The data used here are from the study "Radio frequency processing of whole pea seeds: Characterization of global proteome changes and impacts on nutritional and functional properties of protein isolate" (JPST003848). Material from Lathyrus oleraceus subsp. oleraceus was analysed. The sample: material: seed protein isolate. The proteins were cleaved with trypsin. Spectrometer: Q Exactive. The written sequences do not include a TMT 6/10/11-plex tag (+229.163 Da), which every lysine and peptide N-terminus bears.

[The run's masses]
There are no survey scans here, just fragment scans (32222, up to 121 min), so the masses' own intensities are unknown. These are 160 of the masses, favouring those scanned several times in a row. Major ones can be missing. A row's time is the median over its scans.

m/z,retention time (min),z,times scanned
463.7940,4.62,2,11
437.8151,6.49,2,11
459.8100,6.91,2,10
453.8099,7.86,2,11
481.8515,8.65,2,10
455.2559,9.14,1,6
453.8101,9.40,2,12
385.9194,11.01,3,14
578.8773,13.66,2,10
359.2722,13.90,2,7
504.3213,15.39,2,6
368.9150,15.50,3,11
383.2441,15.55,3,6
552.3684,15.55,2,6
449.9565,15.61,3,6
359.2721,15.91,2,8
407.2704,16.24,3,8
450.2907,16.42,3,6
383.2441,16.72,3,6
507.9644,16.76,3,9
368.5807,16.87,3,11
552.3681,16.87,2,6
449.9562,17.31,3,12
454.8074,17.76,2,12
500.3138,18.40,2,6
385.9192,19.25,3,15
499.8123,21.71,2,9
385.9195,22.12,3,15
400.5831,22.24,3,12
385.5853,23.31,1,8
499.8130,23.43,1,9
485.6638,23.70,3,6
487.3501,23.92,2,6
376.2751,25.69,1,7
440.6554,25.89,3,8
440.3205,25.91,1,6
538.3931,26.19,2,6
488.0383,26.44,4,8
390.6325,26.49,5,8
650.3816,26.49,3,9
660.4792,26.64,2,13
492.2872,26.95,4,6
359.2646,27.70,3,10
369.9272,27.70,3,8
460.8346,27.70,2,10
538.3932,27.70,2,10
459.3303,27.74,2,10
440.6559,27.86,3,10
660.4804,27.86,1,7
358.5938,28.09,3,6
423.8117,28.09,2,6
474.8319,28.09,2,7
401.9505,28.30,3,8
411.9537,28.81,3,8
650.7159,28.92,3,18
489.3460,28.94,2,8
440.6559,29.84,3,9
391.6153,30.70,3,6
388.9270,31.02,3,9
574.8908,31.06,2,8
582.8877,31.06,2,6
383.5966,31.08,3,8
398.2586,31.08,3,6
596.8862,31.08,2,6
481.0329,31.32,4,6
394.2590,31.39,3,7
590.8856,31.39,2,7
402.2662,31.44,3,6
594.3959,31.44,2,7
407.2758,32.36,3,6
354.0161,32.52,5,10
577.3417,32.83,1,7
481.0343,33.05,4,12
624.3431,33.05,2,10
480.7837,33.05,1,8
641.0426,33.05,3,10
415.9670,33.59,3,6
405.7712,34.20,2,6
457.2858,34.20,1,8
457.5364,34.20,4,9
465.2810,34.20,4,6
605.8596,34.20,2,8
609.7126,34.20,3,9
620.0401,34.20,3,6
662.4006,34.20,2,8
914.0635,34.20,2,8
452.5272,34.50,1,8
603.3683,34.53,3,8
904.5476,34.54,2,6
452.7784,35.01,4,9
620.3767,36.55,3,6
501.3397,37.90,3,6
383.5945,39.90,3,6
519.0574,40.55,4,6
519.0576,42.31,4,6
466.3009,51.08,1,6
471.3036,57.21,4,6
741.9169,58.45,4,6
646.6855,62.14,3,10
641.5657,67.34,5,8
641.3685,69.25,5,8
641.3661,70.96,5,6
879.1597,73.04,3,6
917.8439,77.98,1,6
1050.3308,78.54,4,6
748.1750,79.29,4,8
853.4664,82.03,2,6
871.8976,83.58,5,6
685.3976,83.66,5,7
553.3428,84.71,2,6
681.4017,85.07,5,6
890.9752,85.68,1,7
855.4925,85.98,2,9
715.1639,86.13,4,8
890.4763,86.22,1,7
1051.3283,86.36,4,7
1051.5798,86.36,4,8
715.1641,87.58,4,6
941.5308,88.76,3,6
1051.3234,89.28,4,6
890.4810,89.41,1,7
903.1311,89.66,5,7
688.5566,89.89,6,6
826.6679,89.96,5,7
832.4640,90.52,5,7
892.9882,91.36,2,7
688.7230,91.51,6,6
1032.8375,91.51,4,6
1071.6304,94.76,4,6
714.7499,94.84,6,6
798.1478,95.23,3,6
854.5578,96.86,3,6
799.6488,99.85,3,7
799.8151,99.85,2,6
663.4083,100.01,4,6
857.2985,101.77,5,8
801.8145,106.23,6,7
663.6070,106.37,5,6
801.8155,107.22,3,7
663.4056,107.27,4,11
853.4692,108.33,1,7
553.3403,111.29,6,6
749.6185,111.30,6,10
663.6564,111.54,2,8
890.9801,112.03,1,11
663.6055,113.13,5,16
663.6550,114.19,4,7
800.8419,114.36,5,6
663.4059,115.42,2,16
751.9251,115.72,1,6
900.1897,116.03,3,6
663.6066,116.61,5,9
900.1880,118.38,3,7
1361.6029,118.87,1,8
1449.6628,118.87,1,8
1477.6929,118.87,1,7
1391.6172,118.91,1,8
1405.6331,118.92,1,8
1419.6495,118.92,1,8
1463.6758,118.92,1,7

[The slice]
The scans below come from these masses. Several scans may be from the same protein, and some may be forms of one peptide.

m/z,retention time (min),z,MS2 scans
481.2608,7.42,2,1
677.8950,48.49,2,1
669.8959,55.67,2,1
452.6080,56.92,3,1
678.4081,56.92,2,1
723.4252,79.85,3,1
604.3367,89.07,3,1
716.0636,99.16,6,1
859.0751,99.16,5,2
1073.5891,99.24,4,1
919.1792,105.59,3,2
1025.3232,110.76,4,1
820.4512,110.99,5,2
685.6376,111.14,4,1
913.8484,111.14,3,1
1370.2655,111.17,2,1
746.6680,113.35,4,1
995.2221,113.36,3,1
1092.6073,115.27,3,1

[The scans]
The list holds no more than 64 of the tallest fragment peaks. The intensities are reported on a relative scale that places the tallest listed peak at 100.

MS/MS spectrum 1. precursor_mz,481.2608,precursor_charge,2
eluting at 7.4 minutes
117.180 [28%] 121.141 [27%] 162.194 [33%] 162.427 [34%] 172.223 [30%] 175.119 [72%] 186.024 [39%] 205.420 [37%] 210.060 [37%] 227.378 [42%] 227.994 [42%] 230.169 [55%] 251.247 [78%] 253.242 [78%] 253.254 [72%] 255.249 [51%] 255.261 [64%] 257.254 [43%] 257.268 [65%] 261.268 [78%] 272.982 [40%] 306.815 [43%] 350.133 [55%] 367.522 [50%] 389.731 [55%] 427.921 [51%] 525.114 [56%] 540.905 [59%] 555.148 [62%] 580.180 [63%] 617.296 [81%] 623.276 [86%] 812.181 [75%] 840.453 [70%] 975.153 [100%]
Candidate: unknown

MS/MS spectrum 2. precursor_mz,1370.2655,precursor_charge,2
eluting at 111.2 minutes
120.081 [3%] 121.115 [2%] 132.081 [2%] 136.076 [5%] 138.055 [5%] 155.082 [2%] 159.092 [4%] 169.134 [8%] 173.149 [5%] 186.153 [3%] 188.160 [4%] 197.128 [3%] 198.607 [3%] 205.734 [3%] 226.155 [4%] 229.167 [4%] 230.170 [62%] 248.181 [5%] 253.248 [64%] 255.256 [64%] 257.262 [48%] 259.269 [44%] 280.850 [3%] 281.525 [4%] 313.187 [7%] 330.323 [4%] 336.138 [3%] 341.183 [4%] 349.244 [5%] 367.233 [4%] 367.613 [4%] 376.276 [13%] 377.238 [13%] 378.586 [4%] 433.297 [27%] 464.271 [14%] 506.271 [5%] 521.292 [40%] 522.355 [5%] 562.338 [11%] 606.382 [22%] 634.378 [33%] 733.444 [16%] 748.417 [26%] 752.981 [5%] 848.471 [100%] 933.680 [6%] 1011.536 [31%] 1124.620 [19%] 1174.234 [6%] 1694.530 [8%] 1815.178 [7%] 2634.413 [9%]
Candidate: FSGLVDYIISGPVVAMIWEGK (firm)
Protein: Nucleoside diphosphate kinase 1 (NDPK1, P47922)
Matched peaks: {"848.471": "b6", "230.170": "intact tag", "521.292": "b3", "634.378": "b4", "1011.536": "b7", "433.297": "y2", "748.417": "y4", "606.382": "a4", "1124.620": "b8", "733.444": "b5", "464.271": "b2", "376.276": "y1", "377.238": "b1", "562.338": "y3", "169.134": "int PV-CO", "349.244": "a1", "136.076": "immonium Y", "341.183": "int SGPV", "367.233": "int PVVA", "159.092": "immonium W", "197.128": "int PV", "120.081": "immonium F", "155.082": "int GP"}

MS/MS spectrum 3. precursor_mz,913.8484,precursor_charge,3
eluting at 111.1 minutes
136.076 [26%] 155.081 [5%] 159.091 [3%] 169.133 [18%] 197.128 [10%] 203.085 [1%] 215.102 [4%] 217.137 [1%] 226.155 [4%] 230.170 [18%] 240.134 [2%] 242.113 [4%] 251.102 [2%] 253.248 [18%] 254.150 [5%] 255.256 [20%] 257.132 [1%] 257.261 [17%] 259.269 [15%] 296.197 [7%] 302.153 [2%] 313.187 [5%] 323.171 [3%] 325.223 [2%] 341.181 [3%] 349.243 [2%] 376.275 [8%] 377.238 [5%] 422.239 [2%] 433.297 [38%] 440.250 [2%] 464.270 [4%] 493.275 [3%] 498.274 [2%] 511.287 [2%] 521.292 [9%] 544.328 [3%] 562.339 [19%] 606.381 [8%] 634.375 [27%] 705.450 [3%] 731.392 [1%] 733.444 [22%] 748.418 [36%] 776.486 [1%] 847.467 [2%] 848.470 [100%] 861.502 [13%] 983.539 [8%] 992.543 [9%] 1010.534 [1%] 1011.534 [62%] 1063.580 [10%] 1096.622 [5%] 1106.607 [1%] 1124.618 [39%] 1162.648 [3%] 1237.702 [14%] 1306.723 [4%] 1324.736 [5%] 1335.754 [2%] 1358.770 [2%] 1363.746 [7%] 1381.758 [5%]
Same neutral mass as scan 2, in a different charge state and at about the same time. Recurring here: that scan's b5, b6, b7, b8, y1, y2, y3 and y4.
Candidate: FSGLVDYIISGPVVAMIWEGK (firm)
Protein: Nucleoside diphosphate kinase 1 (NDPK1, P47922)
Matched peaks: {"848.470": "b6", "1011.534": "b7", "1124.618": "b8", "433.297": "y2", "748.418": "y4", "634.375": "b4", "136.076": "immonium Y", "733.444": "b5", "562.339": "y3", "230.170": "intact tag", "169.133": "int PV-CO", "1237.702": "b9", "861.502": "y5", "1063.580": "y7", "197.128": "int PV", "521.292": "b3", "992.543": "y6", "983.539": "a7", "376.275": "y1", "606.381": "a4", "296.197": "int PVV", "1363.746": "b11-H2O", "377.238": "b1", "1324.736": "b10", "1381.758": "b11", "254.150": "int GPV", "155.081": "int GP", "1096.622": "a8", "464.270": "b2", "242.113": "int SGP", "215.102": "int VD", "1306.723": "b10-H2O", "1162.648": "y8", "341.181": "int SGPV", "159.091": "immonium W", "544.328": "y3-H2O", "705.450": "a5", "1358.770": "y10", "349.243": "a1", "498.274": "int PVVAM", "302.153": "int VAM", "731.392": "y4-NH3", "203.085": "int AM", "1106.607": "b8-H2O"}

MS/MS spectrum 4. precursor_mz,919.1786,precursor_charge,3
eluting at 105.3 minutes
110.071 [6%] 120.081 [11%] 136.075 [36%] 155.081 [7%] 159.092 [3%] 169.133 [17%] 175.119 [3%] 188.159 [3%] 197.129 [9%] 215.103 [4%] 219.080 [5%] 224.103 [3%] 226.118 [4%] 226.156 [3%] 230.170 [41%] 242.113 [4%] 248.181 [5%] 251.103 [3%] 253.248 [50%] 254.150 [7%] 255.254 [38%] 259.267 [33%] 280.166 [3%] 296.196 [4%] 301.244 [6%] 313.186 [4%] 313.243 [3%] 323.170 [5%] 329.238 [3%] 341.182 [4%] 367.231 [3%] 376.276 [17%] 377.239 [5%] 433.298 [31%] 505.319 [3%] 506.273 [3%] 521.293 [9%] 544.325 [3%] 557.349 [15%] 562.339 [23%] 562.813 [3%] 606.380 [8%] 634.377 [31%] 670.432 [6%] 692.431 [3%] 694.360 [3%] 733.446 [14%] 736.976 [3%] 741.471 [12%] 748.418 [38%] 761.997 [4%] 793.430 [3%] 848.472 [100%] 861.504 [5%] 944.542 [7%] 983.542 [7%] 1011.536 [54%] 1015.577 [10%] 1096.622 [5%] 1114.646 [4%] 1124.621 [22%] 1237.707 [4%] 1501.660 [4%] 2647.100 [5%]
Compared with scan 3, this peptide measures about 15.99 Da heavier. Recurring here: that scan's b7, b8, b9, y1, y2, y3, y4 and y5.
Candidate: FSGLVDYIISGPVVAM[+15.9949]IWEGK (good)
Protein: Nucleoside diphosphate kinase 1 (NDPK1, P47922)
Matched peaks: {"848.472": "b6", "1011.536": "b7", "230.170": "intact tag", "748.418": "y4", "136.075": "immonium Y", "433.298": "y2", "634.377": "b4", "562.339": "y3", "1124.621": "b8", "376.276": "y1", "169.133": "int PV-CO", "733.446": "b5", "120.081": "immonium F", "1015.577": "y7-CH4SO", "197.129": "int PV", "521.293": "b3", "606.380": "a4", "254.150": "int GPV", "155.081": "int GP", "944.542": "y6-CH4SO", "983.542": "a7", "377.239": "b1", "219.080": "int AM[+15.9949]", "1096.622": "a8", "861.504": "y5", "242.113": "int SGP", "341.182": "int SGPV", "1237.707": "b9", "296.196": "int PVV", "215.103": "int VD", "1114.646": "y8-CH4SO", "159.092": "immonium W", "224.103": "int SGP-H2O", "544.325": "y3-H2O"}

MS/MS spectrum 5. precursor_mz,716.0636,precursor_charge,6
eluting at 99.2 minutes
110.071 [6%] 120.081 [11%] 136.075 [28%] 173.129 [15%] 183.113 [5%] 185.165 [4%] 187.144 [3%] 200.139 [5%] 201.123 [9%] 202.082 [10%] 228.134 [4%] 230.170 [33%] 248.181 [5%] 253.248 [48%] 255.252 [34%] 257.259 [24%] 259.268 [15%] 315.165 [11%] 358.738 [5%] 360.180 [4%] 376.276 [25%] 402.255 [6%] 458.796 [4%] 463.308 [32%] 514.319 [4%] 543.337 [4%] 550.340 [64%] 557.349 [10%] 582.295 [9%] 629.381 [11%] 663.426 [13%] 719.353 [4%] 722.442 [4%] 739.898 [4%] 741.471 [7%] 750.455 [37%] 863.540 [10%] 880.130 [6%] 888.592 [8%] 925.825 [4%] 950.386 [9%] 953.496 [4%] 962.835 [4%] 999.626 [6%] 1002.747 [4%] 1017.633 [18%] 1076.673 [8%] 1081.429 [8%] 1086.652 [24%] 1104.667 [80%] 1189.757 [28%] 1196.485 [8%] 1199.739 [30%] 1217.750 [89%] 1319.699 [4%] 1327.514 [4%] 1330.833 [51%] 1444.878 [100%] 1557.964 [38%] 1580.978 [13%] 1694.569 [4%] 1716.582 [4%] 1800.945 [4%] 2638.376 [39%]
Candidate: KESLTSLLNLMAAYREEDDYTVLSNLISISSK (firm)
Protein: Aminopeptidase (KIW84_051242, A0A9D4WJM1)
Matched peaks: {"1444.878": "b9", "1217.750": "b7", "1104.667": "b6", "550.340": "y3", "1330.833": "b8", "2638.376": "b19", "1557.964": "b10", "750.455": "y5", "230.170": "intact tag", "463.308": "y2", "1199.739": "b7-H2O", "136.075": "immonium Y", "1189.757": "a7", "376.276": "y1", "1086.652": "b6-H2O", "1017.633": "b5", "173.129": "int SL-CO", "663.426": "y4", "315.165": "int LSN", "863.540": "y6", "202.082": "int SN", "201.123": "int SL", "1076.673": "a6", "999.626": "b5-H2O", "402.255": "b3 2+", "880.130": "b19 3+", "183.113": "int SL-H2O", "358.738": "b2 2+", "200.139": "int LN-CO", "228.134": "int LN", "1319.699": "b19 2+", "458.796": "b4 2+"}

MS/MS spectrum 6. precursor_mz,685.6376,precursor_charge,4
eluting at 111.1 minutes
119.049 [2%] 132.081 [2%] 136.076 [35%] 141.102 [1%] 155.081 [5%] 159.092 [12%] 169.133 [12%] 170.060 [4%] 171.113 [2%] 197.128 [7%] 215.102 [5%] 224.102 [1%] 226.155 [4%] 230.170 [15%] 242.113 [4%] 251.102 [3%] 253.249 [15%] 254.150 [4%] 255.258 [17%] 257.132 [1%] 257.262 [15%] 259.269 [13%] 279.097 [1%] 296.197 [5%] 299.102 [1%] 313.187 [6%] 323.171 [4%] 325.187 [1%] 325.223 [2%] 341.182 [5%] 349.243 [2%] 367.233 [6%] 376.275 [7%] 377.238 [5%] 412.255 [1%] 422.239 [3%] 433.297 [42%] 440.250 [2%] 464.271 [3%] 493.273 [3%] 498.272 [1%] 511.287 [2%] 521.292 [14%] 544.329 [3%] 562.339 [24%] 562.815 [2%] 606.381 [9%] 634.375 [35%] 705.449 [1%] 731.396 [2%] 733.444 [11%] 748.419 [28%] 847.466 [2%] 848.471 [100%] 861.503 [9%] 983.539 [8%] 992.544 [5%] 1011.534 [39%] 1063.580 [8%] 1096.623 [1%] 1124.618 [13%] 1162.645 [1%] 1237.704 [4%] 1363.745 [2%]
The same neutral mass as scan 3, at another charge and at about the same time. Recurring here: scan 3's y1, y2, y3, y4, y5, y6, y7 and y8.
Candidate: FSGLVDYIISGPVVAMIWEGK (firm)
Protein: Nucleoside diphosphate kinase 1 (NDPK1, P47922)
Matched peaks: {"848.471": "b6", "433.297": "y2", "1011.534": "b7", "136.076": "immonium Y", "634.375": "b4", "748.419": "y4", "562.339": "y3", "230.170": "intact tag", "521.292": "b3", "1124.618": "b8", "169.133": "int PV-CO", "159.092": "immonium W", "733.444": "b5", "606.381": "a4", "861.503": "y5", "983.539": "a7", "1063.580": "y7", "376.275": "y1", "197.128": "int PV", "367.233": "int PVVA", "992.544": "y6", "341.182": "int SGPV", "296.197": "int PVV", "155.081": "int GP", "215.102": "int VD", "377.238": "b1", "254.150": "int GPV", "242.113": "int SGP", "1237.704": "b9", "464.271": "b2", "544.329": "y3-H2O", "251.102": "int DY-CO", "731.396": "y4-NH3", "1363.745": "b11-H2O", "171.113": "int GL", "349.243": "a1", "1096.623": "a8", "1162.645": "y8", "224.102": "int SGP-H2O", "498.272": "int PVVAM", "705.449": "a5", "279.097": "int DY"}

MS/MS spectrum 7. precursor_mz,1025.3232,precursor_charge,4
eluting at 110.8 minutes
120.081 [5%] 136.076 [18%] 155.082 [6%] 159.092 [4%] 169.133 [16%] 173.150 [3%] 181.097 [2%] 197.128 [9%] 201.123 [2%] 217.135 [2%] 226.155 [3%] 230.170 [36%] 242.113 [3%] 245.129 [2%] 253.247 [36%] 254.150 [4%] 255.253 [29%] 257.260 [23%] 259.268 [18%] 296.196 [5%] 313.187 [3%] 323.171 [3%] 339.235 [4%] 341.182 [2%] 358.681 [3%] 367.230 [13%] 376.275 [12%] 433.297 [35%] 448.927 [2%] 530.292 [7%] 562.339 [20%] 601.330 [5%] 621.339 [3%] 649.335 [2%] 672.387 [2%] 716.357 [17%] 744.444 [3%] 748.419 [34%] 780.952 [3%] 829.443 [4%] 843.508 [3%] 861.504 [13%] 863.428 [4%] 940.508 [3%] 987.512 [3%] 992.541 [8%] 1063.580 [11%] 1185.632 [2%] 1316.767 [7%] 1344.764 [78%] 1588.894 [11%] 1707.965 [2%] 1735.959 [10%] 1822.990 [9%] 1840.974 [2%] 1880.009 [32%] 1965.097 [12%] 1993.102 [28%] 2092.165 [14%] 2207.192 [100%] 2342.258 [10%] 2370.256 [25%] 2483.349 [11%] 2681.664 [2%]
Relative to scan 3, the neutral mass is about 1358.74 Da heavier. Recurring here: scan 3's y1, y2, y3, y4, y5, y6 and y7. Moved by the same mass: that scan's b1 to 1735.959 (b11 here), b2 to 1822.990 (b12 here), b3 to 1880.009 (b13 here), b4 to 1993.102 (b14 here), b5 to 2092.165 (b15 here).
Candidate: HYADLSAKPFFSGLVDYIISGPVVAMIWEGK (good)
Protein: Nucleoside diphosphate kinase 1 (NDPK1, P47922)
Matched peaks: {"2207.192": "b16", "1344.764": "b8", "230.170": "intact tag", "433.297": "y2", "748.419": "y4", "1880.009": "b13", "1993.102": "b14", "2370.256": "b17", "562.339": "y3", "136.076": "immonium Y", "716.357": "b4", "169.133": "int PV-CO", "2092.165": "b15", "367.230": "b1", "861.504": "y5", "1965.097": "a14", "376.275": "y1", "1063.580": "y7", "2483.349": "b18", "1588.894": "b10", "1735.959": "b11", "2342.258": "a17", "1822.990": "b12", "197.128": "int PV", "992.541": "y6", "1316.767": "a8", "530.292": "b2", "155.082": "int GP", "296.196": "int PVV", "601.330": "b3", "120.081": "immonium F", "339.235": "a1", "829.443": "b5", "159.092": "immonium W", "254.150": "int GPV", "242.113": "int SGP", "358.681": "b4 2+", "940.508": "b13 2+", "987.512": "b7", "649.335": "int PFFSGL", "1707.965": "a11", "1185.632": "b17 2+", "448.927": "b8 3+", "245.129": "int PF", "217.135": "int PF-CO", "341.182": "int SGPV", "201.123": "int LS"}

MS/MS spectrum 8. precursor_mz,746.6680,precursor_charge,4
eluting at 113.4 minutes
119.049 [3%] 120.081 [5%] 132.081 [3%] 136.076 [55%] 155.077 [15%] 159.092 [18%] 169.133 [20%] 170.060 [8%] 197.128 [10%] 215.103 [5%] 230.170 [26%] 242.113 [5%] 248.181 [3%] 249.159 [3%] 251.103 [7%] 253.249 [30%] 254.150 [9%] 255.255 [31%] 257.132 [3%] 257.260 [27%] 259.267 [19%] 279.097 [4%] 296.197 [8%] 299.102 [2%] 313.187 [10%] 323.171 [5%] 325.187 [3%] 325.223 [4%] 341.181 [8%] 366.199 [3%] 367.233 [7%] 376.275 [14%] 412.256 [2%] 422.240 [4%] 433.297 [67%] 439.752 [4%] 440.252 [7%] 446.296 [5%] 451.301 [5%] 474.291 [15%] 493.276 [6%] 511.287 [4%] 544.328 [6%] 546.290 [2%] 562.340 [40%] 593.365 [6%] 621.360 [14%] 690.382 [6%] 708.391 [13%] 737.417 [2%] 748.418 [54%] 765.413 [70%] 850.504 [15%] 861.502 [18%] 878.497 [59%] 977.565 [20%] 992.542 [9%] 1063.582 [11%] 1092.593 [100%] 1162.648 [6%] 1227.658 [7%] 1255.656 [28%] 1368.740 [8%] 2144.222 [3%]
Against scan 3, this peptide measures about 244.12 Da heavier. Recurring here: that scan's y1, y2, y3, y4, y5, y6, y7 and y8. Moved by the same mass: that scan's b1 to 621.360 (b3 here), b2 to 708.391 (b4 here), b3 to 765.413 (b5 here), b4 to 878.497 (b6 here), b5 to 977.565 (b7 here).
Candidate: PFFSGLVDYIISGPVVAMIWEGK (firm)
Protein: Nucleoside diphosphate kinase 1 (NDPK1, P47922)
Matched peaks: {"1092.593": "b8", "765.413": "b5", "433.297": "y2", "878.497": "b6", "136.076": "immonium Y", "748.418": "y4", "562.340": "y3", "1255.656": "b9", "230.170": "intact tag", "169.133": "int PV-CO", "977.565": "b7", "159.092": "immonium W", "861.502": "y5", "474.291": "b2", "850.504": "a6", "376.275": "y1", "621.360": "b3", "708.391": "b4", "1063.582": "y7", "197.128": "int PV", "254.150": "int GPV", "992.542": "y6", "296.197": "int PVV", "1368.740": "b10", "341.181": "int SGPV", "251.103": "int DY-CO", "367.233": "int PVVA", "1227.658": "a9", "690.382": "b4-H2O", "593.365": "a3", "1162.648": "y8", "544.328": "y3-H2O", "120.081": "immonium F", "215.103": "int VD", "446.296": "a2", "242.113": "int SGP", "279.097": "int DY", "366.199": "y4-NH3 2+", "737.417": "a5"}

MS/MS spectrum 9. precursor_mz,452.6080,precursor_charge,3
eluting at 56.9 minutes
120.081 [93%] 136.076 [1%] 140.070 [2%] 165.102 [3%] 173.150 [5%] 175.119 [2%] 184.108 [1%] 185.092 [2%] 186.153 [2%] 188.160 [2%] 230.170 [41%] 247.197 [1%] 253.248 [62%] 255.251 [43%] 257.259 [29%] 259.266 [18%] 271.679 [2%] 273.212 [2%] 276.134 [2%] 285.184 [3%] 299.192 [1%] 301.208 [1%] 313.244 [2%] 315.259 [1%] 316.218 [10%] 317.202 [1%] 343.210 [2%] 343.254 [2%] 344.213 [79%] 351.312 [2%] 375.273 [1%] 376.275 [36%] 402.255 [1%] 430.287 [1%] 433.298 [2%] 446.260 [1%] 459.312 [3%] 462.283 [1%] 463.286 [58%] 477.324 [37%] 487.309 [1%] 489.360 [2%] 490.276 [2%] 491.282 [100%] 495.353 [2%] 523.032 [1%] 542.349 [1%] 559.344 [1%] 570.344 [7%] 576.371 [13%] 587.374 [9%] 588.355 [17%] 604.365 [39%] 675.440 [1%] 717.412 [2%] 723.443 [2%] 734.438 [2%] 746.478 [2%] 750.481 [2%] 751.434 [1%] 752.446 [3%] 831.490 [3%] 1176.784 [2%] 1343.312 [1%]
Candidate: NFLFQTK (firm)
Protein: Aminopeptidase (KIW84_051242, A0A9D4WJM1)
Matched peaks: {"491.282": "b2", "120.081": "immonium F", "344.213": "b1", "463.286": "a2", "230.170": "intact tag", "604.365": "b3", "477.324": "y2", "376.275": "y1", "588.355": "y3-NH3", "576.371": "a3", "316.218": "a1", "587.374": "y3-H2O", "459.312": "y2-H2O", "752.446": "y4", "734.438": "y4-H2O", "276.134": "int FQ", "723.443": "a4", "751.434": "b4"}

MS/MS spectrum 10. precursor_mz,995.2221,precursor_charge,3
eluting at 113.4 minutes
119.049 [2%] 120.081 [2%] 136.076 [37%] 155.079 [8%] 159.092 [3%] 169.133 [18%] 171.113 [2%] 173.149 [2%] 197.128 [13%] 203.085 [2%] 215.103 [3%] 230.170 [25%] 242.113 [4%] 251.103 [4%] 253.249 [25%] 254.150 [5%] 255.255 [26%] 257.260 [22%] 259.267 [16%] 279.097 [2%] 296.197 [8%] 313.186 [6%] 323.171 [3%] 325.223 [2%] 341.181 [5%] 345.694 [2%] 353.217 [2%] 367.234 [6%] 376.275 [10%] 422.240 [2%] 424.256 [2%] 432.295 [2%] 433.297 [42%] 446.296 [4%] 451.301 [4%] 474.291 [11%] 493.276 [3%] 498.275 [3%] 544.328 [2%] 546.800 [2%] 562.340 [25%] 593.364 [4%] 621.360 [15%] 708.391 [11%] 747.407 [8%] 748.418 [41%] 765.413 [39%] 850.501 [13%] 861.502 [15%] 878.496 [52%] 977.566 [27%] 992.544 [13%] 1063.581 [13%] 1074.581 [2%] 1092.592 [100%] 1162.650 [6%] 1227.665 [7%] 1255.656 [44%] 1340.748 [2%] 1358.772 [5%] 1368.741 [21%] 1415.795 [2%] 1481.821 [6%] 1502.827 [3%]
Same neutral mass as scan 8, in a different charge state and at about the same time. Shared peaks include that scan's y1, y2, y3, y4, y5, y6, y7 and y8.
Candidate: PFFSGLVDYIISGPVVAMIWEGK (firm)
Protein: Nucleoside diphosphate kinase 1 (NDPK1, P47922)
Matched peaks: {"1092.592": "b8", "878.496": "b6", "1255.656": "b9", "433.297": "y2", "748.418": "y4", "765.413": "b5", "136.076": "immonium Y", "977.566": "b7", "230.170": "intact tag", "562.340": "y3", "1368.741": "b10", "169.133": "int PV-CO", "861.502": "y5", "621.360": "b3", "1063.581": "y7", "850.501": "a6", "197.128": "int PV", "992.544": "y6", "474.291": "b2", "708.391": "b4", "376.275": "y1", "296.197": "int PVV", "747.407": "b5-H2O", "1227.665": "a9", "367.234": "int PVVA", "1481.821": "b11", "1162.650": "y8", "341.181": "int SGPV", "254.150": "int GPV", "1358.772": "y10", "251.103": "int DY-CO", "242.113": "int SGP", "446.296": "a2", "593.364": "a3", "159.092": "immonium W", "1502.827": "y12", "215.103": "int VD", "498.275": "int PVVAM", "120.081": "immonium F", "544.328": "y3-H2O", "1415.795": "y11", "1340.748": "y10-H2O", "353.217": "int GPVV", "171.113": "int GL", "1074.581": "b8-H2O", "203.085": "int AM", "279.097": "int DY"}

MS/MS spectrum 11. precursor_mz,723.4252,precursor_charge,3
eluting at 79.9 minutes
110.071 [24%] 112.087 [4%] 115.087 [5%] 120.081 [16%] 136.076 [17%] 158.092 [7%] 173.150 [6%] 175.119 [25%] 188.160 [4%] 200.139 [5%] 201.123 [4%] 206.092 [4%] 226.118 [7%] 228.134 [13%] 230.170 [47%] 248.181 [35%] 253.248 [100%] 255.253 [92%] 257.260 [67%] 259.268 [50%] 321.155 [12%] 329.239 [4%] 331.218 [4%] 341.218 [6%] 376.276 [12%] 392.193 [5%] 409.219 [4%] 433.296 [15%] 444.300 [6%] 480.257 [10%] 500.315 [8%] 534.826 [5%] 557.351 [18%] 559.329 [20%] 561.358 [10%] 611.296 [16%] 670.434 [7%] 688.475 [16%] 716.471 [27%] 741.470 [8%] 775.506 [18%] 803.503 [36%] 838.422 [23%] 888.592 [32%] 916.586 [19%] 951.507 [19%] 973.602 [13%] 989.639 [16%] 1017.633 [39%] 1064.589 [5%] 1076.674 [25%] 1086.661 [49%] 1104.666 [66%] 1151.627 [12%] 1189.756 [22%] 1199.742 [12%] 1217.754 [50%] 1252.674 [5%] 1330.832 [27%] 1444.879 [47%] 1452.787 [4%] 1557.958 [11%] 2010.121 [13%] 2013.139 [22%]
Relative to scan 5, this peptide measures about 2123.08 Da lighter. Recurring here: scan 5's b5, b6, b7, b8, b9 and b10.
Candidate: KESLTSLLNLMAAYR (firm)
Protein: Aminopeptidase (KIW84_051242, A0A9D4WJM1)
Matched peaks: {"1104.666": "b6", "1217.754": "b7", "1086.661": "b6-H2O", "230.170": "intact tag", "1444.879": "b9", "1017.633": "b5", "803.503": "b3", "888.592": "a4", "716.471": "b2", "1330.832": "b8", "175.119": "y1", "1076.674": "a6", "838.422": "y7", "1189.756": "a7", "951.507": "y8", "916.586": "b4", "775.506": "a3", "136.076": "immonium Y", "611.296": "y5", "989.639": "a5", "688.475": "a2", "228.134": "int LN", "321.155": "y2-NH3", "1199.742": "b7-H2O", "1151.627": "y10", "1557.958": "b10", "480.257": "y4", "500.315": "b5-H2O 2+", "158.092": "y1-NH3", "341.218": "int LLN", "1252.674": "y11", "1064.589": "y9", "200.139": "int LN-CO", "392.193": "y3-NH3", "201.123": "int SL", "1452.787": "y13", "409.219": "y3", "112.087": "immonium R-NH3"}

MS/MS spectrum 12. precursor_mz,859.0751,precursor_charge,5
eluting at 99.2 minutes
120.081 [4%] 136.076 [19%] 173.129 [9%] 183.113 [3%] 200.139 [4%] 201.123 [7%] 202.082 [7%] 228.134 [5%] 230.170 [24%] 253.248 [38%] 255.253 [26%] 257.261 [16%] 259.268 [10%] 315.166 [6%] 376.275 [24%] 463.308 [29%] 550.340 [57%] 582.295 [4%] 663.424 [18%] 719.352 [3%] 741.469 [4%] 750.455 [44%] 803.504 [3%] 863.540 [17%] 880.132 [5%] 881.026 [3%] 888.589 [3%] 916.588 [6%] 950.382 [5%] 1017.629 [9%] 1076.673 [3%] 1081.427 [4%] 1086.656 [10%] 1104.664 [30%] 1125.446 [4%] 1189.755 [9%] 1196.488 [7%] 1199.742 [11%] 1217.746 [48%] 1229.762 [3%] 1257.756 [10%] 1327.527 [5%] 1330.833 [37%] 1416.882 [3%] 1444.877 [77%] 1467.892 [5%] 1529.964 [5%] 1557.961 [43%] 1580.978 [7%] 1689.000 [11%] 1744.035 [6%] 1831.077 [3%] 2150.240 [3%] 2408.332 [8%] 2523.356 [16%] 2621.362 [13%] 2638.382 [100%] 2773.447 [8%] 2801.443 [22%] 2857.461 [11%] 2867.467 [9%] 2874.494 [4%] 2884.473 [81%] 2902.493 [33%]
The same neutral mass as scan 5, in a different charge state and at about the same time. Recurring here: scan 5's b19, b19 3+, y1, y2, y3, y4, y5 and y6.
Candidate: KESLTSLLNLMAAYREEDDYTVLSNLISISSK (firm)
Protein: Aminopeptidase (KIW84_051242, A0A9D4WJM1)
Matched peaks: {"2638.382": "b19", "2884.473": "b21-H2O", "1444.877": "b9", "550.340": "y3", "1217.746": "b7", "750.455": "y5", "1557.961": "b10", "1330.833": "b8", "2902.493": "b21", "1104.664": "b6", "463.308": "y2", "376.275": "y1", "230.170": "intact tag", "2801.443": "b20", "136.076": "immonium Y", "663.424": "y4", "863.540": "y6", "2523.356": "b18", "2621.362": "b19-NH3", "1689.000": "b11", "1199.742": "b7-H2O", "1086.656": "b6-H2O", "1017.629": "b5", "1189.755": "a7", "173.129": "int SL-CO", "2773.447": "a20", "2408.332": "b17", "201.123": "int SL", "202.082": "int SN", "315.166": "int LSN", "916.588": "b4", "880.132": "b19 3+", "228.134": "int LN", "1529.964": "a10", "2874.494": "a21", "200.139": "int LN-CO", "1416.882": "a9", "183.113": "int SL-H2O", "803.504": "b3", "1831.077": "b13", "888.589": "a4", "1076.673": "a6", "2150.240": "b15"}

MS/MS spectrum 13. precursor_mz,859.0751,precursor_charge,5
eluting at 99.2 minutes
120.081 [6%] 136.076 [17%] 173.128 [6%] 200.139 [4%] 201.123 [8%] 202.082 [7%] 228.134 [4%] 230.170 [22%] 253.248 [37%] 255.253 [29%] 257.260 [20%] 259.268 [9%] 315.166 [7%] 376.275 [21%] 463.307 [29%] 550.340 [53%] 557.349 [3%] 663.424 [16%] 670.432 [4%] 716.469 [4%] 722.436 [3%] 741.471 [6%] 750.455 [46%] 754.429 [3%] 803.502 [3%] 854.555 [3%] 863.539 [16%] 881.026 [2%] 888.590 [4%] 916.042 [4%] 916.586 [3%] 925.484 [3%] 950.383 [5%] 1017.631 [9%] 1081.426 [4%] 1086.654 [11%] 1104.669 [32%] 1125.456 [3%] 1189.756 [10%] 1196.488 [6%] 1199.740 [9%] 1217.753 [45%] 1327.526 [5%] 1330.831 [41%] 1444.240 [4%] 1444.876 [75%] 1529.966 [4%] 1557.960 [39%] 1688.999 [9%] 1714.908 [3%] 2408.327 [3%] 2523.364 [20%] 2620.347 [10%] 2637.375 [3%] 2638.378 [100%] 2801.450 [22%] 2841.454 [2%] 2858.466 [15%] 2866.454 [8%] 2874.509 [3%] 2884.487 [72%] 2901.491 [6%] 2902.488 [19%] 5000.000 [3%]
The same precursor as scan 12 and at about the same time. Recurring here: scan 12's b20, b21, y1, y2, y3, y4, y5 and y6.
Candidate: KESLTSLLNLMAAYREEDDYTVLSNLISISSK (firm)
Protein: Aminopeptidase (KIW84_051242, A0A9D4WJM1)
Matched peaks: {"2638.378": "b19", "1444.876": "b9", "2884.487": "b21-H2O", "550.340": "y3", "750.455": "y5", "1217.753": "b7", "1330.831": "b8", "1557.960": "b10", "1104.669": "b6", "463.307": "y2", "2801.450": "b20", "230.170": "intact tag", "376.275": "y1", "2523.364": "b18", "2902.488": "b21", "136.076": "immonium Y", "863.539": "y6", "663.424": "y4", "1086.654": "b6-H2O", "2620.347": "b19-H2O", "1189.756": "a7", "1017.631": "b5", "1688.999": "b11", "1199.740": "b7-H2O", "201.123": "int SL", "315.166": "int LSN", "202.082": "int SN", "173.128": "int SL-CO", "888.590": "a4", "228.134": "int LN", "716.469": "b2", "1529.966": "a10", "200.139": "int LN-CO", "916.042": "b13 2+", "916.586": "b4", "1714.908": "b26 2+", "2408.327": "b17", "803.502": "b3", "2874.509": "a21"}
Looks chimeric with: VLDLAIPVNKPGQLQSFLLSGTQNQPSLLSGFSK, charge 5, m/z 857.70; its peaks: b3 557.349, b4 670.432, b5 741.471, y5 754.429, b6 854.555

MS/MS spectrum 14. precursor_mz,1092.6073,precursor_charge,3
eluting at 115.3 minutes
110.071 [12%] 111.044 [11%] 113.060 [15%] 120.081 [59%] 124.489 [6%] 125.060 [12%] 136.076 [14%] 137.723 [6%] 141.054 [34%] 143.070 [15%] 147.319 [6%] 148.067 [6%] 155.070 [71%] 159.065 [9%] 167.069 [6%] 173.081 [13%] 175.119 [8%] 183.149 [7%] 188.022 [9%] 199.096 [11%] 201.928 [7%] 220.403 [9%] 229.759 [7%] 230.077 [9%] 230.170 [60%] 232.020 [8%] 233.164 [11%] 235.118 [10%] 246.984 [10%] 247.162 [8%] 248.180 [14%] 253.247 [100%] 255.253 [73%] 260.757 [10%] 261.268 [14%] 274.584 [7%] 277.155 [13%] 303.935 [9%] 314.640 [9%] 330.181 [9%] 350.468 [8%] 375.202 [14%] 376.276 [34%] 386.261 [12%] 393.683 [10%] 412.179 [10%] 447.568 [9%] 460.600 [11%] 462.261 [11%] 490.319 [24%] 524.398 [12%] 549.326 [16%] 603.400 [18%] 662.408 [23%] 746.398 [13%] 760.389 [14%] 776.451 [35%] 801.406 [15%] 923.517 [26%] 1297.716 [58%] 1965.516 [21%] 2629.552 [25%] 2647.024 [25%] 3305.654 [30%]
Candidate: GVYLNFLNFLINDSIYLLDESLNK (good)
Protein: RING-type E3 ubiquitin transferase (KIW84_011780, A0A9D5BG01)
Matched peaks: {"230.170": "intact tag", "120.081": "immonium F", "1297.716": "b9", "776.451": "b5", "376.276": "y1", "923.517": "b6", "490.319": "y2", "662.408": "b4", "603.400": "y3", "549.326": "b3", "375.202": "int LNF", "136.076": "immonium Y", "386.261": "b2"}

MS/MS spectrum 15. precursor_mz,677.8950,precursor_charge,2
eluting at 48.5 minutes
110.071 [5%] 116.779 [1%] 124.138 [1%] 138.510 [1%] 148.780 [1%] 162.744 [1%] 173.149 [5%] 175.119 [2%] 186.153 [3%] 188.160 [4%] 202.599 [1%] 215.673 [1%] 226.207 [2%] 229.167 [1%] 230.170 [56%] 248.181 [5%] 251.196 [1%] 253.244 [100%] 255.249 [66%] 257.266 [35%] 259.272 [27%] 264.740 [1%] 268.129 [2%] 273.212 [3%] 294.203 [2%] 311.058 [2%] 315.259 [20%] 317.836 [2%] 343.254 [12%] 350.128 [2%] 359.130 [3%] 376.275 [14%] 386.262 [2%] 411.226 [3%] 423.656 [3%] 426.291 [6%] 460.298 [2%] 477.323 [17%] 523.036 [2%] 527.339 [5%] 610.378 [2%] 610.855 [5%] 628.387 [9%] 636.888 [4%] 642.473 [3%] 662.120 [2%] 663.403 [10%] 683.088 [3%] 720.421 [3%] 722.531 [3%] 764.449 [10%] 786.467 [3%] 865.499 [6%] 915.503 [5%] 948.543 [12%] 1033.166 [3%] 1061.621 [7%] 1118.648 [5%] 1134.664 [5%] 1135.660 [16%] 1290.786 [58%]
Candidate: LM[+15.9949]TTWTK (firm)
Protein: Aminopeptidase (KIW84_051242, A0A9D4WJM1)
Matched peaks: {"230.170": "intact tag", "315.259": "a1", "477.323": "y2", "376.275": "y1", "343.254": "b1", "764.449": "y4", "663.403": "y3", "628.387": "b4-CH4SO", "426.291": "b2-CH4SO", "865.499": "y5", "527.339": "b3-CH4SO", "460.298": "y2-NH3"}

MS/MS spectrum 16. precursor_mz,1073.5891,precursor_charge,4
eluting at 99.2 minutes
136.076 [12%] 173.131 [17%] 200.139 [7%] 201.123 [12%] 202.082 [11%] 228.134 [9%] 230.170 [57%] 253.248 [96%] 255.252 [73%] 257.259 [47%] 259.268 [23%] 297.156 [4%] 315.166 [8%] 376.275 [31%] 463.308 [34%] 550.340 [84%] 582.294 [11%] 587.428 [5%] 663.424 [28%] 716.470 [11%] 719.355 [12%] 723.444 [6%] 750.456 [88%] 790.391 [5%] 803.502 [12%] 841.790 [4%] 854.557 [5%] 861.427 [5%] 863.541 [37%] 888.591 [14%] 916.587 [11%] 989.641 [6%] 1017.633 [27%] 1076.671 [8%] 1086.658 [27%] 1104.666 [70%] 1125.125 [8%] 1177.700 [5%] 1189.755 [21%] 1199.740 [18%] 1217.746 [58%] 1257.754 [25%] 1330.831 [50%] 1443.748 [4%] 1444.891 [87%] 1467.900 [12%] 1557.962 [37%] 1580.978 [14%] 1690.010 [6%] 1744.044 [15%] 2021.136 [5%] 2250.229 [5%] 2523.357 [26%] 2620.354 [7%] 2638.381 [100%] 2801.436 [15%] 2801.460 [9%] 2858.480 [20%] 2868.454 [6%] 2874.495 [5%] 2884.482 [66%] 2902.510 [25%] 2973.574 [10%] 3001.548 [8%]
Same neutral mass as scan 5, in a different charge state and at about the same time. Shared peaks include scan 5's b10, b19, y1, y2, y3, y4, y5 and y6.
Candidate: KESLTSLLNLMAAYREEDDYTVLSNLISISSK (firm)
Protein: Aminopeptidase (KIW84_051242, A0A9D4WJM1)
Matched peaks: {"2638.381": "b19", "750.456": "y5", "550.340": "y3", "1104.666": "b6", "2884.482": "b21-H2O", "1217.746": "b7", "230.170": "intact tag", "1330.831": "b8", "863.541": "y6", "1557.962": "b10", "463.308": "y2", "376.275": "y1", "663.424": "y4", "1017.633": "b5", "1086.658": "b6-H2O", "2523.357": "b18", "2902.510": "b21", "1189.755": "a7", "1199.740": "b7-H2O", "2801.436": "b20", "888.591": "a4", "136.076": "immonium Y", "201.123": "int SL", "803.502": "b3", "916.587": "b4", "202.082": "int SN", "716.470": "b2", "2973.574": "a22", "228.134": "int LN", "3001.548": "b22", "315.166": "int LSN", "1076.671": "a6", "200.139": "int LN-CO", "2620.354": "b19-H2O", "989.641": "a5", "587.428": "b1", "1177.700": "y9", "2874.495": "a21", "841.790": "b18 3+", "297.156": "int LSN-H2O"}

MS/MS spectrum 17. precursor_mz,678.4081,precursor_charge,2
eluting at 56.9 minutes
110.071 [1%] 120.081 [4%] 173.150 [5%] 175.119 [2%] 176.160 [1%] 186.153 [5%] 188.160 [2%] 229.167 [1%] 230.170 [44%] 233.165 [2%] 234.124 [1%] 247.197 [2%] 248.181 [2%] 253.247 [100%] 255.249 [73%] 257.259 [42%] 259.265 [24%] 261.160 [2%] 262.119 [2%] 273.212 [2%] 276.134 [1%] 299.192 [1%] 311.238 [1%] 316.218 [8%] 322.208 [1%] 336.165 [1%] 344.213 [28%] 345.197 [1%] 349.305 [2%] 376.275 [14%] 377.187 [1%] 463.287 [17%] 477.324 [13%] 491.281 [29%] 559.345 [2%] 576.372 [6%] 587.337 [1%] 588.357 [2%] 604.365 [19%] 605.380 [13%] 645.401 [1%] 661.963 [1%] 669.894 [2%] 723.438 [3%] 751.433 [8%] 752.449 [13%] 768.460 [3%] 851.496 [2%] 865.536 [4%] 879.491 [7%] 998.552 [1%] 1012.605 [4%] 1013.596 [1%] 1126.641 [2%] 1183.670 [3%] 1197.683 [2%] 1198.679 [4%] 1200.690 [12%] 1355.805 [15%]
Same neutral mass as scan 9, in a different charge state and at about the same time. The peaks in common include that scan's b1, b2, b3, b4, y1, y2 and y4.
Candidate: NFLFQTK (firm)
Protein: Aminopeptidase (KIW84_051242, A0A9D4WJM1)
Matched peaks: {"230.170": "intact tag", "491.281": "b2", "344.213": "b1", "604.365": "b3", "463.287": "a2", "1355.805": "p", "376.275": "y1", "477.324": "y2", "605.380": "y3", "752.449": "y4", "751.433": "b4", "316.218": "a1", "879.491": "b5", "576.372": "a3", "865.536": "y5", "1012.605": "y6", "120.081": "immonium F", "723.438": "a4", "588.357": "y3-NH3", "669.894": "p-NH3 2+", "851.496": "a5", "587.337": "b3-NH3"}

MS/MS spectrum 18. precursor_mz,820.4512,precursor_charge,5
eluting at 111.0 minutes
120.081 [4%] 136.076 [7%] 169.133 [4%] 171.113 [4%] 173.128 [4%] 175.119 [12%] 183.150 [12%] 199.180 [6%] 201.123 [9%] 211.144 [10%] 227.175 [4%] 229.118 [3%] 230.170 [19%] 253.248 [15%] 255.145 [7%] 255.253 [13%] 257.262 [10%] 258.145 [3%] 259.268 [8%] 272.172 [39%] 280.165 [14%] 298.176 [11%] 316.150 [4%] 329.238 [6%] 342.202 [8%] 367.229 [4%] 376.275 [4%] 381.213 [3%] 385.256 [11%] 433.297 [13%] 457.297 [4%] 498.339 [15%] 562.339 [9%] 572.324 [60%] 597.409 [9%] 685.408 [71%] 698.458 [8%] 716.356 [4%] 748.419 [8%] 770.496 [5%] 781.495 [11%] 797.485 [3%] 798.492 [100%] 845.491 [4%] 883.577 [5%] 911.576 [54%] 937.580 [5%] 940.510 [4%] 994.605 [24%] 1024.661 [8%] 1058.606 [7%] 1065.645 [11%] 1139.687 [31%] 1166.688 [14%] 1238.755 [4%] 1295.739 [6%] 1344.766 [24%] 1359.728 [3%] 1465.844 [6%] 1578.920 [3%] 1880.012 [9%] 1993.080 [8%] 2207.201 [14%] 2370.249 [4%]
The same neutral mass as scan 7, in a different charge state and at about the same time. The peaks in common include scan 7's b13 2+, b14, b16, b17, y1, y2, y3 and y4.
Candidate: HYADLSAKPFFSGLVDYIISGPVVAMIWEGK (good)
Protein: Nucleoside diphosphate kinase 1 (NDPK1, P47922)
Matched peaks: {"1344.766": "b8", "230.170": "intact tag", "2207.201": "b16", "433.297": "y2", "1880.012": "b13", "562.339": "y3", "748.419": "y4", "1993.080": "b14", "136.076": "immonium Y", "940.510": "b13 2+", "376.275": "y1", "716.356": "b4", "2370.249": "b17", "120.081": "immonium F", "367.229": "b1"}
Looks chimeric with: VQDLLLLDVTPLSLGLETAGGVM[+15.9949]TVLIPR, charge 4, m/z 820.48; its peaks: y1 175.119, y2 272.172, y3 385.256, b2 457.297, y4 498.339, b3 572.324, y5 597.409, b4 685.408, y6 698.458, b5 798.492, y7 845.491, b6 911.576, b7 1024.661, y10 1058.606, b8 1139.687, b9 1238.755, y13 1359.728

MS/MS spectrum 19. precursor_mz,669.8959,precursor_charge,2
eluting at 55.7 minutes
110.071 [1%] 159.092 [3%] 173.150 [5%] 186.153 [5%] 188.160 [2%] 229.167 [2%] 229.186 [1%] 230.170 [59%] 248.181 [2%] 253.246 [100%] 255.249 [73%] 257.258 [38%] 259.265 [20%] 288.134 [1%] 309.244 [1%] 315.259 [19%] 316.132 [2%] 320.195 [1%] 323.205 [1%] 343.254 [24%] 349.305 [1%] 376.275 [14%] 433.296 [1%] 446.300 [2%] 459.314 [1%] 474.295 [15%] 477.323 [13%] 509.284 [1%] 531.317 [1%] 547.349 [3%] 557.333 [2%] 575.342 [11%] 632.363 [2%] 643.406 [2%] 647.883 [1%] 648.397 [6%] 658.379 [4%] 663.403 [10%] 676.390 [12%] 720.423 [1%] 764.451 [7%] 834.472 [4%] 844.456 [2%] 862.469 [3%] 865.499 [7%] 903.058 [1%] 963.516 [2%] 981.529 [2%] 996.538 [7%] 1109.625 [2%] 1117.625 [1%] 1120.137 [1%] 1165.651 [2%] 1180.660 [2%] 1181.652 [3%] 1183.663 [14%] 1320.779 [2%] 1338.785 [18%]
Against scan 15, this peptide measures about 16.00 Da lighter. Shared peaks include that scan's b1, y1, y2, y3, y4 and y5.
Candidate: LMTTWTK (firm)
Protein: Aminopeptidase (KIW84_051242, A0A9D4WJM1)
Matched peaks: {"230.170": "intact tag", "343.254": "b1", "315.259": "a1", "1338.785": "p", "474.295": "b2", "376.275": "y1", "477.323": "y2", "676.390": "b4", "575.342": "b3", "663.403": "y3", "865.499": "y5", "996.538": "y6", "764.451": "y4", "648.397": "a4", "834.472": "a5", "658.379": "b4-H2O", "862.469": "b5", "159.092": "immonium W", "547.349": "a3", "557.333": "b3-H2O", "446.300": "a2", "844.456": "b5-H2O", "963.516": "b6", "459.314": "y2-H2O"}

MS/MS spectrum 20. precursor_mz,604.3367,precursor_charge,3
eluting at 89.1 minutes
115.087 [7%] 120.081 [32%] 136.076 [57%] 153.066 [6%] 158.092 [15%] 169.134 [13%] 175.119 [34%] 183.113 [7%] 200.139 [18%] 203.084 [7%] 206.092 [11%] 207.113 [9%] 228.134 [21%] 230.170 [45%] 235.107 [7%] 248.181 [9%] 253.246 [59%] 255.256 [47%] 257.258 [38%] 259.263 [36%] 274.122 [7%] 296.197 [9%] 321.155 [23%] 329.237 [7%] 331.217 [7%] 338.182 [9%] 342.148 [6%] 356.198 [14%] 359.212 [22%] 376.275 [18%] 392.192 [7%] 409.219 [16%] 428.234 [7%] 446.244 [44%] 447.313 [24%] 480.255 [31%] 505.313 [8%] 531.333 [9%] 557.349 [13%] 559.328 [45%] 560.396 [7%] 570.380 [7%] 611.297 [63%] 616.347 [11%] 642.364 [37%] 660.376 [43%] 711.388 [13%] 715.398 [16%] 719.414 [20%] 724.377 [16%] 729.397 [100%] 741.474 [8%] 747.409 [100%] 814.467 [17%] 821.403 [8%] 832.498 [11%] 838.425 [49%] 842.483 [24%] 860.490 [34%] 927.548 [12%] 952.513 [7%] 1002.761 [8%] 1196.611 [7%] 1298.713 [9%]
Against scan 11, this peptide measures about 357.27 Da lighter. Shared peaks include scan 11's y1, y3, y4, y5 and y7. Shifted by that mass: that scan's b2 to 359.212 (b1 here), b3 to 446.244 (b2 here), b4 to 559.328 (b3 here), b5 to 660.376 (b4 here), b6 to 747.409 (b5 here).
Candidate: ESLTSLLNLMAAYR (firm)
Protein: Aminopeptidase (KIW84_051242, A0A9D4WJM1)
Matched peaks: {"747.409": "b5", "729.397": "b5-H2O", "611.297": "y5", "136.076": "immonium Y", "838.425": "y7", "559.328": "b3", "230.170": "intact tag", "446.244": "b2", "660.376": "b4", "642.364": "b4-H2O", "860.490": "b6", "175.119": "y1", "480.255": "y4", "842.483": "b6-H2O", "321.155": "y2-NH3", "359.212": "b1", "228.134": "int LN", "719.414": "a5", "200.139": "int LN-CO", "724.377": "y6", "409.219": "y3", "158.092": "y1-NH3", "832.498": "a6", "338.182": "y2", "531.333": "a3", "207.113": "int AY-CO", "821.403": "y7-NH3", "392.192": "y3-NH3", "203.084": "int MA", "274.122": "int MAA", "331.217": "a1", "235.107": "int AY", "428.234": "b2-H2O"}

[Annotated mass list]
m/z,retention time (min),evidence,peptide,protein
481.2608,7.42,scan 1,unlabelled,-
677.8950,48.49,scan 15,LM[+15.9949]TTWTK,Aminopeptidase (A0A9D4WJM1)
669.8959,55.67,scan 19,LMTTWTK,Aminopeptidase (A0A9D4WJM1)
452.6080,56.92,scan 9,NFLFQTK,Aminopeptidase (A0A9D4WJM1)
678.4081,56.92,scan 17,NFLFQTK,Aminopeptidase (A0A9D4WJM1)
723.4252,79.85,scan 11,KESLTSLLNLMAAYR,Aminopeptidase (A0A9D4WJM1)
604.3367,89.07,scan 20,ESLTSLLNLMAAYR,Aminopeptidase (A0A9D4WJM1)
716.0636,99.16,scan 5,KESLTSLLNLMAAYREEDDYTVLSNLISISSK,Aminopeptidase (A0A9D4WJM1)
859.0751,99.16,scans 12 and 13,KESLTSLLNLMAAYREEDDYTVLSNLISISSK,Aminopeptidase (A0A9D4WJM1)
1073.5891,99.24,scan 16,KESLTSLLNLMAAYREEDDYTVLSNLISISSK,Aminopeptidase (A0A9D4WJM1)
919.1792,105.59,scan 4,FSGLVDYIISGPVVAM[+15.9949]IWEGK,NDPK1
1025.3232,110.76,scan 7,HYADLSAKPFFSGLVDYIISGPVVAMIWEGK,NDPK1
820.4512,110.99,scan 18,HYADLSAKPFFSGLVDYIISGPVVAMIWEGK,NDPK1
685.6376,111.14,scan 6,FSGLVDYIISGPVVAMIWEGK,NDPK1
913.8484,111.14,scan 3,FSGLVDYIISGPVVAMIWEGK,NDPK1
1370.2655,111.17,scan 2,FSGLVDYIISGPVVAMIWEGK,NDPK1
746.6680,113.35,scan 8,PFFSGLVDYIISGPVVAMIWEGK,NDPK1
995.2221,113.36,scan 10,PFFSGLVDYIISGPVVAMIWEGK,NDPK1
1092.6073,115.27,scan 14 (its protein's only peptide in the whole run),GVYLNFLNFLINDSIYLLDESLNK,RING-type E3 ubiquitin transferase (A0A9D5BG01) (rests on one peptide)

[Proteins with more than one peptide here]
- Scans 2, 3, 4, 6, 7, 8, 10 and 18: 3 peptides of Nucleoside diphosphate kinase 1 (NDPK1, P47922). These scans cover residues 49-79 of its 149 residues.
- Scans 5, 9, 11, 12, 13, 15, 16, 17, 19 and 20: 5 peptides of Aminopeptidase (KIW84_051242, A0A9D4WJM1). These scans cover residues 499-505, 555-561 and 634-665 of its 926 residues.